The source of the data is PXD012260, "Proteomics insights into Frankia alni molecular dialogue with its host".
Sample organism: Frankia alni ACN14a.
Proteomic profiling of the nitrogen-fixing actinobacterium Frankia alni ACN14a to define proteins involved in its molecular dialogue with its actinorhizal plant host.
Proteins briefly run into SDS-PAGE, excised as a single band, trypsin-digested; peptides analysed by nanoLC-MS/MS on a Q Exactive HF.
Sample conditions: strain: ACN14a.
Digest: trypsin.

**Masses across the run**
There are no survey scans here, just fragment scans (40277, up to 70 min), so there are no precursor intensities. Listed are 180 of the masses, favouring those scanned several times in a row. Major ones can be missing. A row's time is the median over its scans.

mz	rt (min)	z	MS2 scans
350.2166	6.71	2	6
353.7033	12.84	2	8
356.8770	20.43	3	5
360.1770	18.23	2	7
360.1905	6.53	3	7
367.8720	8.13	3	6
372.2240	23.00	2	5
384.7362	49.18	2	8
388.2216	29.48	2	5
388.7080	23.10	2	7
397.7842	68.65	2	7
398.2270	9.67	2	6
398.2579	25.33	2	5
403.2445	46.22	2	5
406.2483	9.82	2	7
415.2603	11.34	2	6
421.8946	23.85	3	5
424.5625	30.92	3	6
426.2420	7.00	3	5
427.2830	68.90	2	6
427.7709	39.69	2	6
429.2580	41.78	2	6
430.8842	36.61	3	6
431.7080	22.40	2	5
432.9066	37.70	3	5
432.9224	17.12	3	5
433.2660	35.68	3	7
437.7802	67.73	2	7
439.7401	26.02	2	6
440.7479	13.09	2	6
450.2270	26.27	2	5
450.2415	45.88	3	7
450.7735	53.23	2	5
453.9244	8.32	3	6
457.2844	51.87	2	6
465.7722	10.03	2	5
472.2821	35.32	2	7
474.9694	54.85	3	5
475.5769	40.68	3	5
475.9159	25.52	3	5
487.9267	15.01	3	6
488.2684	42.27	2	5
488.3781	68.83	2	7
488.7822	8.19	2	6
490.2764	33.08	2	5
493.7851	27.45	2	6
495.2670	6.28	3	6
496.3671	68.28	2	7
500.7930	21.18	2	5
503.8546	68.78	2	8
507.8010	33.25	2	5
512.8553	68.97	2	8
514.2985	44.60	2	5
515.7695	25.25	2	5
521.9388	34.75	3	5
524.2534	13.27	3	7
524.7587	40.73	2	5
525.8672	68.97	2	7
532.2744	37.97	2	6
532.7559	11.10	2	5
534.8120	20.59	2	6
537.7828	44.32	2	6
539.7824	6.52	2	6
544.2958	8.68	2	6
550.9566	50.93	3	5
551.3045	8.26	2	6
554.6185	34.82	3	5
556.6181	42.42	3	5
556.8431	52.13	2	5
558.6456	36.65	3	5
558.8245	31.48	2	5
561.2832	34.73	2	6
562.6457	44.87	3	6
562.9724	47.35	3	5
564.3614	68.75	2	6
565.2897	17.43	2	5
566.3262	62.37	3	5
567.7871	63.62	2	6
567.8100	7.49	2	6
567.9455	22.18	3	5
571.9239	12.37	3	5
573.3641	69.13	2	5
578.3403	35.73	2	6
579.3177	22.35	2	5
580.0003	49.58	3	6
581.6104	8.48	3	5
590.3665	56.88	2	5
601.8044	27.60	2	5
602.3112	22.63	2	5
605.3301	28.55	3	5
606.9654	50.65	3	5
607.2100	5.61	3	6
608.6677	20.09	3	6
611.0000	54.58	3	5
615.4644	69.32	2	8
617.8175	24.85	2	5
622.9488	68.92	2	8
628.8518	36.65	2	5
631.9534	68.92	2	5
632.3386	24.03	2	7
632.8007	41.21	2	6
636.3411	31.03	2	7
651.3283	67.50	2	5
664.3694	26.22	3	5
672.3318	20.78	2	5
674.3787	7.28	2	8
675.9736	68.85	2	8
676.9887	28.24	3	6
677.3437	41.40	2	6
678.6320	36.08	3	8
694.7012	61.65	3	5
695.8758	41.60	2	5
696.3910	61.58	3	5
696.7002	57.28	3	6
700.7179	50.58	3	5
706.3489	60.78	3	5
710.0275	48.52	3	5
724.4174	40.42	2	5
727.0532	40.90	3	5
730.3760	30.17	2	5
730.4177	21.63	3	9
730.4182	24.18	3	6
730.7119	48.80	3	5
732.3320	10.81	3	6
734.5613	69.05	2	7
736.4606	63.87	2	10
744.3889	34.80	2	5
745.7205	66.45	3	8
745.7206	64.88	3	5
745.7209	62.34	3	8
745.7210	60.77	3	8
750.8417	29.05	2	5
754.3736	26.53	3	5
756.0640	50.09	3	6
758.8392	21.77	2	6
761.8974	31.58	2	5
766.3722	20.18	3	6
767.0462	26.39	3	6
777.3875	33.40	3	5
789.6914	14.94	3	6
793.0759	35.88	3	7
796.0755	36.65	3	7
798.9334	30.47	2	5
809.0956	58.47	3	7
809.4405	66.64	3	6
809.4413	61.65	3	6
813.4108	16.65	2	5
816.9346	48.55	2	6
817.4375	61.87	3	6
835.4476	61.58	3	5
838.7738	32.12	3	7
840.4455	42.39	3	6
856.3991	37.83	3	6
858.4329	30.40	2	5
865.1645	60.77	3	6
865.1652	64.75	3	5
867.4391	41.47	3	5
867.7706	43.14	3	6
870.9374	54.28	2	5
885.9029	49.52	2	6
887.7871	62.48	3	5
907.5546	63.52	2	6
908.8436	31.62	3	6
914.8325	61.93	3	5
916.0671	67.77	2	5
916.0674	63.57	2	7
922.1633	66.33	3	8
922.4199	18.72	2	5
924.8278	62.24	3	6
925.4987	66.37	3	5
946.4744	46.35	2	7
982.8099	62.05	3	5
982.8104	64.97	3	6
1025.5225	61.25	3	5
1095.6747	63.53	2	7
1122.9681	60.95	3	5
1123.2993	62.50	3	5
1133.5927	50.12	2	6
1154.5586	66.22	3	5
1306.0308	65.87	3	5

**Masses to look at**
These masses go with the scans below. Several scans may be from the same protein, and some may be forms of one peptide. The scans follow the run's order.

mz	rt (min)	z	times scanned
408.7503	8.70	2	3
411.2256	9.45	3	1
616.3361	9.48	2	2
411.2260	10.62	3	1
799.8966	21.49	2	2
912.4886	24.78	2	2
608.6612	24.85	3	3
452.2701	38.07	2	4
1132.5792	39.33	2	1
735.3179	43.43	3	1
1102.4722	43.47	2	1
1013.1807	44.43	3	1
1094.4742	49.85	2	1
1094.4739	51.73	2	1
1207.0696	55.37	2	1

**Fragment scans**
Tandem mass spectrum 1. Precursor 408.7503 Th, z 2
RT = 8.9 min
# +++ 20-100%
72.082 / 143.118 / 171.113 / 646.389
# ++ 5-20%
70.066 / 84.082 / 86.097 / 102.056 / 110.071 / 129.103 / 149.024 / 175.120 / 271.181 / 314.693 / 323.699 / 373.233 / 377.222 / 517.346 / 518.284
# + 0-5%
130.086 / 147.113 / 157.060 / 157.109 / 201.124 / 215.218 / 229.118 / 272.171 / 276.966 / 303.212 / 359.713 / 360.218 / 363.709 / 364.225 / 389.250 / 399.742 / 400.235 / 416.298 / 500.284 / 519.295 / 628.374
Peak annotations:
72.082 imm. V
84.082 imm. K-NH3
86.097 imm. L/I
102.056 imm. E
129.103 y1-H2O
130.086 y1-NH3
143.118 a2
147.113 y1
171.113 b2
201.124 int. VE-CO
229.118 int. VE
303.212 y2
314.693 y5-H2O^2
323.699 y5^2
364.225 y6-H2O^2
373.233 y6^2
399.742 p-H2O^2
400.235 p-NH3^2
416.298 y3
500.284 int. ETIR
517.346 y4
628.374 y5-H2O
646.389 y5
First choice: AVETIRK
Confidence: 99%
Next best: -

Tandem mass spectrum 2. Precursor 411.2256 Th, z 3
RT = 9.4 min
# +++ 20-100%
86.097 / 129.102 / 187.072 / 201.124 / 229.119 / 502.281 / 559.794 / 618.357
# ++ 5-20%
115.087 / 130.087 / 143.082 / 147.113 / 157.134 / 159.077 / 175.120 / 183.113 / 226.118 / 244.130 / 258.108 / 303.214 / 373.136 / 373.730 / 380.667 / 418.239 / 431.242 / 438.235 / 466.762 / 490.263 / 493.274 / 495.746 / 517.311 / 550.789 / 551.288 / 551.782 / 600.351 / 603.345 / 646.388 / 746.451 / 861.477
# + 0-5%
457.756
Peak annotations:
86.097 imm. L/I
115.087 int. AA-CO
129.102 y1-H2O
130.087 y1-NH3
143.082 int. AA
147.113 y1
159.077 int. DA-CO
187.072 int. DA
201.124 a2
229.119 b2
244.130 int. DK
258.108 int. DAA
303.214 y2
373.136 int. DAAD
373.730 y6^2
418.239 y3
431.242 y7^2
457.756 y8-H2O^2
466.762 y8^2
493.274 y9-H2O^2
502.281 y9^2
517.311 y4
550.789 y10-H2O^2
551.288 y10-H2O^2+i
559.794 y10^2
600.351 y5-H2O
618.357 y5
746.451 y6
861.477 y7
First choice: LDAADKTVDRK
Confidence: 99%
Next best: -

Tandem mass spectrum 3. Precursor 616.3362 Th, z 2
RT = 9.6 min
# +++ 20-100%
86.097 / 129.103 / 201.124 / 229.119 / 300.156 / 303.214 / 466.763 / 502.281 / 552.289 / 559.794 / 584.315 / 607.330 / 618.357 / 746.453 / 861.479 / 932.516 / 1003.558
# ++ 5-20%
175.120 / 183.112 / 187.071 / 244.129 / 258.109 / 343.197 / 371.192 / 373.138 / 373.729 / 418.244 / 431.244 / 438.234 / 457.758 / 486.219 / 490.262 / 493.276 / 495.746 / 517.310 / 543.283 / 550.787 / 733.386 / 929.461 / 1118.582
The same neutral mass as scan 2, in a different charge state and at about the same time. Recurring here: that scan's y5, y6, y6^2, y7, y7^2, y8^2, y9^2 and y10^2.
Peak annotations:
86.097 imm. L/I
129.103 y1-H2O
187.071 int. DA
201.124 a2
229.119 b2
244.129 int. DK
258.109 int. DAA
300.156 b3
303.214 y2
343.197 a4
371.192 b4
373.138 int. DAAD
373.729 y6^2
418.244 y3
431.244 y7^2
457.758 y8-H2O^2
466.763 y8^2
486.219 b5
493.276 y9-H2O^2
502.281 y9^2
517.310 y4
543.283 b10^2
550.787 y10-H2O^2
559.794 y10^2
607.330 p-H2O^2
618.357 y5
746.453 y6
861.479 y7
929.461 b9
932.516 y8
1003.558 y9
1118.582 y10
First choice: LDAADKTVDRK
Confidence: 99%
Next best: -

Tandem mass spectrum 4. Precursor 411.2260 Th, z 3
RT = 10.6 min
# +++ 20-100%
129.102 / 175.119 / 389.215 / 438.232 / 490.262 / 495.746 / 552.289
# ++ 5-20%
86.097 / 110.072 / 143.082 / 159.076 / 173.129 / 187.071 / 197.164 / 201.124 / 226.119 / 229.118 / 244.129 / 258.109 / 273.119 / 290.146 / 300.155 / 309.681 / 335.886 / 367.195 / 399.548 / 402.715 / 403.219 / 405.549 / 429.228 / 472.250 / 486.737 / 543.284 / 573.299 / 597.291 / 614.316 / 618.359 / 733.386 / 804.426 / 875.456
Peak annotations:
86.097 imm. L/I
143.082 int. AA
159.076 int. DA-CO
173.129 int. TV-CO
175.119 y1
187.071 int. DA
201.124 int. TV
229.118 int. LD
244.129 int. DK
258.109 int. DAA
273.119 y2-NH3
290.146 y2
300.155 int. LDA
309.681 y5^2
367.195 y6^2
389.215 y3
402.715 y7^2
405.549 p-NH3^3
429.228 y8-H2O^2
438.232 y8^2
472.250 y4-H2O
486.737 y9-H2O^2
490.262 y4
495.746 y9^2
543.284 y10-H2O^2
552.289 y10^2
597.291 b6-NH3
614.316 b6
618.359 y5
733.386 y6
804.426 y7
875.456 y8
First choice: KLDAADKTVDR
Confidence: 99%
Next best: -

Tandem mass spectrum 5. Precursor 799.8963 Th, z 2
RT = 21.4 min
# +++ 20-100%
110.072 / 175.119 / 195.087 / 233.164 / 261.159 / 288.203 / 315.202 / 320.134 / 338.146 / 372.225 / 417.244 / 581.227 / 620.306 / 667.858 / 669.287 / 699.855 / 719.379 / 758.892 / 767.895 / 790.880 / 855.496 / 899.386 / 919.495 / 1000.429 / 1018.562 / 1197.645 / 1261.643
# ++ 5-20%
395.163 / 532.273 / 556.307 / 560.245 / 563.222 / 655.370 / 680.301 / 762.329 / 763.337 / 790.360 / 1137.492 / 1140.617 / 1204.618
Peak annotations:
110.072 imm. H
195.087 int. HG
315.202 y3
320.134 b3-H2O
338.146 b3
372.225 y4
395.163 b4
556.307 y6-CH4SO
563.222 b6-H2O
581.227 b6
620.306 y6
667.858 y14-CH4SO^2
680.301 b7
699.855 y14^2
719.379 y7
763.337 b8-H2O
767.895 p-CH4SO^2
790.880 p-H2O^2
855.496 y9-CH4SO
919.495 y9
1018.562 y10
1197.645 y13-CH4SO
1204.618 y12
1261.643 y13
First choice: EAHGGEVTVVTM[Oxidation]GPAK
Confidence: 99%
Next best: -

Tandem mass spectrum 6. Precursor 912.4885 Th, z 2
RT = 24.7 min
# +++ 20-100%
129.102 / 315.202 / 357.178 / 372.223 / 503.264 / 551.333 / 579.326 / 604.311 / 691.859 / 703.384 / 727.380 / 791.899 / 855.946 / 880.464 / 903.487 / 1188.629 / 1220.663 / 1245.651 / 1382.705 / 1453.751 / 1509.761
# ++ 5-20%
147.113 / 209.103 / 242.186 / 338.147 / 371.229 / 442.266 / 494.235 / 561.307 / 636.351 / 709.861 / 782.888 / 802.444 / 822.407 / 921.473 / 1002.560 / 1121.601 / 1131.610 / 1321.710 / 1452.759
Peak annotations:
129.102 y1-H2O
147.113 y1
209.103 int. AH
242.186 b2
315.202 y3
338.147 int. EAH
371.229 b3
372.223 y4
442.266 b4
503.264 y5
551.333 a5
561.307 b11^2
579.326 b5
604.311 y6
636.351 b6
691.859 y14^2
703.384 y7
727.380 y15^2
782.888 y16-H2O^2
791.899 y16^2
802.444 y8
822.407 b8
855.946 y17^2
903.487 y9
921.473 b9
1002.560 y10
1121.601 b11
1131.610 y11
1188.629 y12
1220.663 b12
1245.651 y13
1321.710 b13
1382.705 y14
1452.759 b14
1453.751 y15
1509.761 b15
First choice: IKEAHGGEVTVVTMGPAK
Confidence: 99%
Next best: -

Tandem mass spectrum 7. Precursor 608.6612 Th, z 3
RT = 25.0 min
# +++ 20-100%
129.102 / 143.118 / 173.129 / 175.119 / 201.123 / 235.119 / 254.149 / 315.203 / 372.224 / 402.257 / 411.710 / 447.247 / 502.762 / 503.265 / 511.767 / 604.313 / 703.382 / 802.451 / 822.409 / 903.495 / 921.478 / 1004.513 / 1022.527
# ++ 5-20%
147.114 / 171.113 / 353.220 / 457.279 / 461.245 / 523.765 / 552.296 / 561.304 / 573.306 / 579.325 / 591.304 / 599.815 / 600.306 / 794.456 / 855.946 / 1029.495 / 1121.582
Same neutral mass as scan 6, in a different charge state and at about the same time. The peaks in common include scan 6's y3, y4, y5, y6, y7, y8, y9 and y17^2.
Peak annotations:
129.102 y1-H2O
147.114 y1
201.123 y2-NH3
315.203 y3
353.220 b3-H2O
372.224 y4
411.710 b8^2
461.245 b9^2
502.762 b10-H2O^2
503.265 y5
511.767 b10^2
552.296 b11-H2O^2
561.304 b11^2
579.325 b5
604.313 y6
703.382 y7
802.451 y8
822.409 b8
855.946 y17^2
903.495 y9
921.478 b9
1004.513 b10-H2O
1022.527 b10
First choice: IKEAHGGEVTVVTMGPAK
Confidence: 99%
Next best: -

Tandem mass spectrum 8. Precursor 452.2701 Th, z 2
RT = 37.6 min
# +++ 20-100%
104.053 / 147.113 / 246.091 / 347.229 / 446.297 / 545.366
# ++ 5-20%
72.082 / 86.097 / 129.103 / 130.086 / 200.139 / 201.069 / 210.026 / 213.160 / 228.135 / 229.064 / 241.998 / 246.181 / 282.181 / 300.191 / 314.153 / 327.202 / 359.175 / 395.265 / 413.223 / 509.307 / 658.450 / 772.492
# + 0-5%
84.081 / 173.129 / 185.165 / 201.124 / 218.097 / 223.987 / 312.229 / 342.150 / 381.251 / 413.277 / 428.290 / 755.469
Peak annotations:
72.082 imm. V
84.081 imm. K-NH3
86.097 imm. L/I
104.053 imm. M
129.103 y1-H2O
130.086 y1-NH3
147.113 y1
173.129 int. VT-CO
185.165 int. IV-CO
200.139 int. NI-CO
201.124 int. VT
213.160 int. IV
218.097 a2
228.135 int. NI
229.064 b2-NH3
246.091 b2
246.181 y2
282.181 int. VVT-H2O
300.191 int. VVT
312.229 int. IVV
327.202 int. NIV
342.150 b3-NH3
347.229 y3
359.175 b3
413.277 int. IVVT
428.290 y4-H2O
446.297 y4
545.366 y5
658.450 y6
755.469 y7-NH3
772.492 y7
First choice: MNIVVTVK
Confidence: 99%
Next best: -

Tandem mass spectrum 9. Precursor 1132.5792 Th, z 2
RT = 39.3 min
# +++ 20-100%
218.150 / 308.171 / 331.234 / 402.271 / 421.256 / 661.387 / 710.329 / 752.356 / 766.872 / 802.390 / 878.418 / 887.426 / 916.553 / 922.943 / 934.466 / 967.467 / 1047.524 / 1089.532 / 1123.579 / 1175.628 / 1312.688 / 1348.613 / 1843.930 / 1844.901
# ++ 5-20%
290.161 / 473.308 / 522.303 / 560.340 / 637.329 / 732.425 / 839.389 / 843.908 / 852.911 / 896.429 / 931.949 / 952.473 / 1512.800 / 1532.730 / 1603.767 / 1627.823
Peak annotations:
218.150 y2
290.161 b3-H2O
308.171 b3
331.234 y3
402.271 y4
421.256 b4
473.308 y5
522.303 b5
560.340 y6
637.329 b6
661.387 y7
710.329 b14^2
732.425 y8
752.356 b7
766.872 b15^2
802.390 b16^2
839.389 b8
843.908 b17-H2O^2
852.911 b17^2
887.426 b18-H2O^2
896.429 b18^2
916.553 y10
922.943 b19-H2O^2
931.949 b19^2
934.466 b9-H2O
952.473 b9
967.467 b20^2
1047.524 y21^2
1089.532 b10
1123.579 p-H2O^2
1175.628 y13
1312.688 y14
1348.613 b13
1512.800 y16
1532.730 b15
1603.767 b16
1627.823 y17
First choice: AVHLTDDSLHGSDALATSAALAK
Confidence: 99%
Next best: -

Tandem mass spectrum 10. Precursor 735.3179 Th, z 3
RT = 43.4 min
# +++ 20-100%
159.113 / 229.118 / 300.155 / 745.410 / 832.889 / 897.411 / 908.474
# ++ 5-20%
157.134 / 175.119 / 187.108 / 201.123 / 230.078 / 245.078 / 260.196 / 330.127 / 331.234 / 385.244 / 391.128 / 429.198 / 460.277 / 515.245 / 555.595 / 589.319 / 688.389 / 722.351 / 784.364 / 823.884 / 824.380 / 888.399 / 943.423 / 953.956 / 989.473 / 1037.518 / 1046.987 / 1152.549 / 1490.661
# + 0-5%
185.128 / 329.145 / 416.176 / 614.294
Peak annotations:
159.113 a2
187.108 b2
260.196 y2
329.145 int. VDN
330.127 int. EEA
331.234 y3
391.128 int. M[Oxidation]NE
416.176 b4
429.198 int. VEEA
460.277 y4
515.245 b5
589.319 y5
688.389 y6
745.410 y7
908.474 y8
1037.518 y9
1152.549 y10
First choice: SVDNVM[Oxidation]NEM[Oxidation]DEYGVEEALK
Confidence: 99%
Next best: -

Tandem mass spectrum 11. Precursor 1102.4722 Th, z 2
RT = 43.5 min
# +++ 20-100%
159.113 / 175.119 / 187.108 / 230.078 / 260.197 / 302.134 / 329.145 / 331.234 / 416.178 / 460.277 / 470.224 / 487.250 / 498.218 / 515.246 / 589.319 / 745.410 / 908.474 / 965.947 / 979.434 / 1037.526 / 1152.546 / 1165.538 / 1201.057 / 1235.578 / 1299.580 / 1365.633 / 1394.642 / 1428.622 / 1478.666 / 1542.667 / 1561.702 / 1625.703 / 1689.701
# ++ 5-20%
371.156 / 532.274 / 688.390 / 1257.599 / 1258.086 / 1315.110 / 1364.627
Same neutral mass as scan 10, at another charge and at about the same time. Shared peaks include scan 10's y3, y4, y5, y6, y7, y8, y9 and y10.
Peak annotations:
159.113 a2
187.108 b2
230.078 int. DN
260.197 y2
302.134 b3
329.145 int. VDN
331.234 y3
416.178 b4
460.277 y4
487.250 a5
498.218 b5-NH3
515.246 b5
589.319 y5
688.390 y6
745.410 y7
908.474 y8
1037.526 y9
1152.546 y10
1235.578 y11-CH4SO
1299.580 y11
1364.627 y12-CH4SO
1365.633 y12-CH4SO+i
1428.622 y12
1478.666 y13-CH4SO
1542.667 y13
1625.703 y14-CH4SO
1689.701 y14
First choice: SVDNVM[Oxidation]NEM[Oxidation]DEYGVEEALK
Confidence: 99%
Next best: -

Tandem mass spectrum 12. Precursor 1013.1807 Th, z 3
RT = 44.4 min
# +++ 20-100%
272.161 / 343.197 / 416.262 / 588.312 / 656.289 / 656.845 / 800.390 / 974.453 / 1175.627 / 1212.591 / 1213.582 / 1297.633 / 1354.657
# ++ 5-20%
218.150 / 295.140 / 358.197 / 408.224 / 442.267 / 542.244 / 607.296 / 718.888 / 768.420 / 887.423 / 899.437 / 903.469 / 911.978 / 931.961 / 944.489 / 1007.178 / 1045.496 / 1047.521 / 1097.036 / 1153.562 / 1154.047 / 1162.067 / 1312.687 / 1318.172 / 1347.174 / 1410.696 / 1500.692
Against scan 9, the neutral mass is about 773.38 Da heavier. The peaks in common include that scan's y2, y13, y14 and y21^2. Shifted by that mass, divided by the ion's charge: that scan's b6 to 1410.696 (b14 here), b14^2 to 1097.036 (b22^2 here), b15^2 to 1153.562 (b23^2 here).
Peak annotations:
218.150 y2
272.161 b3
343.197 int. SAAL
358.197 y8-NH3^2
588.312 y13^2
656.845 y14^2
931.961 b18^2
944.489 b10
1007.178 p-H2O^3
1047.521 y21^2
1097.036 b22^2
1153.562 b23^2
1175.627 y13
1312.687 y14
1318.172 y27^2
1410.696 b14
First choice: ALSMGADKAVHLTDDSLHGSDALATSAALAK
Confidence: 90%
Next best: -

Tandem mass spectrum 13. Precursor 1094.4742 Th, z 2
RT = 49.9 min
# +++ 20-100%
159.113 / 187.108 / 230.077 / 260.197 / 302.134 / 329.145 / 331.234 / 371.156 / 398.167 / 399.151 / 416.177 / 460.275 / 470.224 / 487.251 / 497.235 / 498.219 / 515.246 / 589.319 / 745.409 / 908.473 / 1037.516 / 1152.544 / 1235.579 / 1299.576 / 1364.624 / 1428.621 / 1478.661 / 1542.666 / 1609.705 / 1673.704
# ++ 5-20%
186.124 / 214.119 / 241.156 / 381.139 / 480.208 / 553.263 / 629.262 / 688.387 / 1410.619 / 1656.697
Against scan 11, this peptide measures about 16.00 Da lighter. Recurring here: scan 11's y6, y7, y8, y9, y10, y11, y12 and y13. Shifted by that mass: that scan's y14 to 1673.704.
Peak annotations:
159.113 a2
186.124 int. NV-CO
187.108 b2
214.119 int. NV
230.077 int. DN
260.197 y2
302.134 b3
329.145 int. VDN
331.234 y3
398.167 b4-H2O
399.151 b4-NH3
416.177 b4
460.275 y4
487.251 a5
497.235 b5-H2O
498.219 b5-NH3
515.246 b5
589.319 y5
629.262 b6-NH3
688.387 y6
745.409 y7
908.473 y8
1037.516 y9
1152.544 y10
1235.579 y11-CH4SO
1299.576 y11
1364.624 y12-CH4SO
1410.619 y12-H2O
1428.621 y12
1478.661 y13-CH4SO
1542.666 y13
1609.705 y14-CH4SO
1673.704 y14
First choice: SVDNVMNEM[Oxidation]DEYGVEEALK
Confidence: 99%
Next best: -

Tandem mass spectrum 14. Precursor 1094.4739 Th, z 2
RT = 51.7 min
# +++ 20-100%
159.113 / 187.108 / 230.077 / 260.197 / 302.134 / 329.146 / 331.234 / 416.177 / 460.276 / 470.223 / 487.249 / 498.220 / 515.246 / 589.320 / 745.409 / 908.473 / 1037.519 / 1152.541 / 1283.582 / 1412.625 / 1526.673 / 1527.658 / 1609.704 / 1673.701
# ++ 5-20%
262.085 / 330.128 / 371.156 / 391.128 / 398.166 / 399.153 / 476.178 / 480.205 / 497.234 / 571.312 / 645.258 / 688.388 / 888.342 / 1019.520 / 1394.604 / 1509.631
Same precursor as scan 13, but 2 min later. A modification may sit on another residue here, which would move the fragments between the two sites. Recurring here: scan 13's y4, y5, y6, y7, y8, y9, y10 and y14.
Peak annotations:
159.113 a2
187.108 b2
230.077 int. DN
260.197 y2
262.085 int. M[Oxidation]N
302.134 b3
329.146 int. VDN
330.128 int. EEA
331.234 y3
391.128 int. M[Oxidation]NE
398.166 b4-H2O
399.153 b4-NH3
416.177 b4
460.276 y4
476.178 int. DNVM[Oxidation]
487.249 a5
497.234 b5-H2O
498.220 b5-NH3
515.246 b5
571.312 y5-H2O
589.320 y5
645.258 b6-NH3
688.388 y6
745.409 y7
888.342 b8-NH3
908.473 y8
1037.519 y9
1152.541 y10
1283.582 y11
1394.604 y12-H2O
1412.625 y12
1509.631 y13-NH3
1526.673 y13
1609.704 y14-CH4SO
1673.701 y14
First choice: SVDNVM[Oxidation]NEMDEYGVEEALK
Confidence: 99%
Next best: -

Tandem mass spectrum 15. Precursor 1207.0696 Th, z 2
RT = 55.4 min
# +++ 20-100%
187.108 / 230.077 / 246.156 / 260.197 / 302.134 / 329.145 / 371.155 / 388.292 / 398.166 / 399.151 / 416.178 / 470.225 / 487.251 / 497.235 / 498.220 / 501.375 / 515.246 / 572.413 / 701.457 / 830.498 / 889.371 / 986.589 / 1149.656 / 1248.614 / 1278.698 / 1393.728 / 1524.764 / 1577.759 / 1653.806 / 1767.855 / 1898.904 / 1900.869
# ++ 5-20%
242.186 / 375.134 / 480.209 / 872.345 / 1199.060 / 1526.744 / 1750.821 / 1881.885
Relative to scan 10, this peptide measures about 209.19 Da heavier. Recurring here: scan 10's b2, b4, b5 and y2.
Peak annotations:
187.108 b2
230.077 int. DN
242.186 y2-H2O
260.197 y2
302.134 b3
329.145 int. VDN
375.134 int. MNE
388.292 y3
398.166 b4-H2O
399.151 b4-NH3
416.178 b4
487.251 a5
497.235 b5-H2O
498.220 b5-NH3
501.375 y4
515.246 b5
572.413 y5
701.457 y6
830.498 y7
872.345 b8-NH3
889.371 b8
986.589 y9
1149.656 y10
1278.698 y11
1393.728 y12
1524.764 y13
1653.806 y14
1750.821 y15-NH3
1767.855 y15
1898.904 y16
First choice: SVDNVMNEMDEYGVEEALKIK
Confidence: 99%
Next best: -

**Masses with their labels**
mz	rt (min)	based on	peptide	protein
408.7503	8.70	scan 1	AVETIRK	fixA
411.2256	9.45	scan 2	LDAADKTVDRK	fixA
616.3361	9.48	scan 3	LDAADKTVDRK	fixA
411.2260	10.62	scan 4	KLDAADKTVDR	fixA
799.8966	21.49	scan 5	EAHGGEVTVVTM[Oxidation]GPAK	fixA
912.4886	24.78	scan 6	IKEAHGGEVTVVTMGPAK	fixA
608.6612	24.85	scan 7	IKEAHGGEVTVVTMGPAK	fixA
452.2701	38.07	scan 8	MNIVVTVK	fixA
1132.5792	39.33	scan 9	AVHLTDDSLHGSDALATSAALAK	fixA
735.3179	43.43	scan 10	SVDNVM[Oxidation]NEM[Oxidation]DEYGVEEALK	fixA
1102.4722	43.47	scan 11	SVDNVM[Oxidation]NEM[Oxidation]DEYGVEEALK	fixA
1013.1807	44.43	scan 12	ALSMGADKAVHLTDDSLHGSDALATSAALAK	fixA
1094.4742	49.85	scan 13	SVDNVMNEM[Oxidation]DEYGVEEALK	fixA
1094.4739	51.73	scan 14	SVDNVM[Oxidation]NEMDEYGVEEALK	fixA
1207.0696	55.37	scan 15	SVDNVMNEMDEYGVEEALKIK	fixA

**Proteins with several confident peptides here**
- Scans 1, 2, 3, 4, 5, 6, 7, 8, 9, 10, 11, 12, 13, 14 and 15: 10 peptides of Electron transfer flavoprotein subunit beta (fixA, Q0RDG6). These scans cover residues 1-8 and 18-104 of its 261 residues.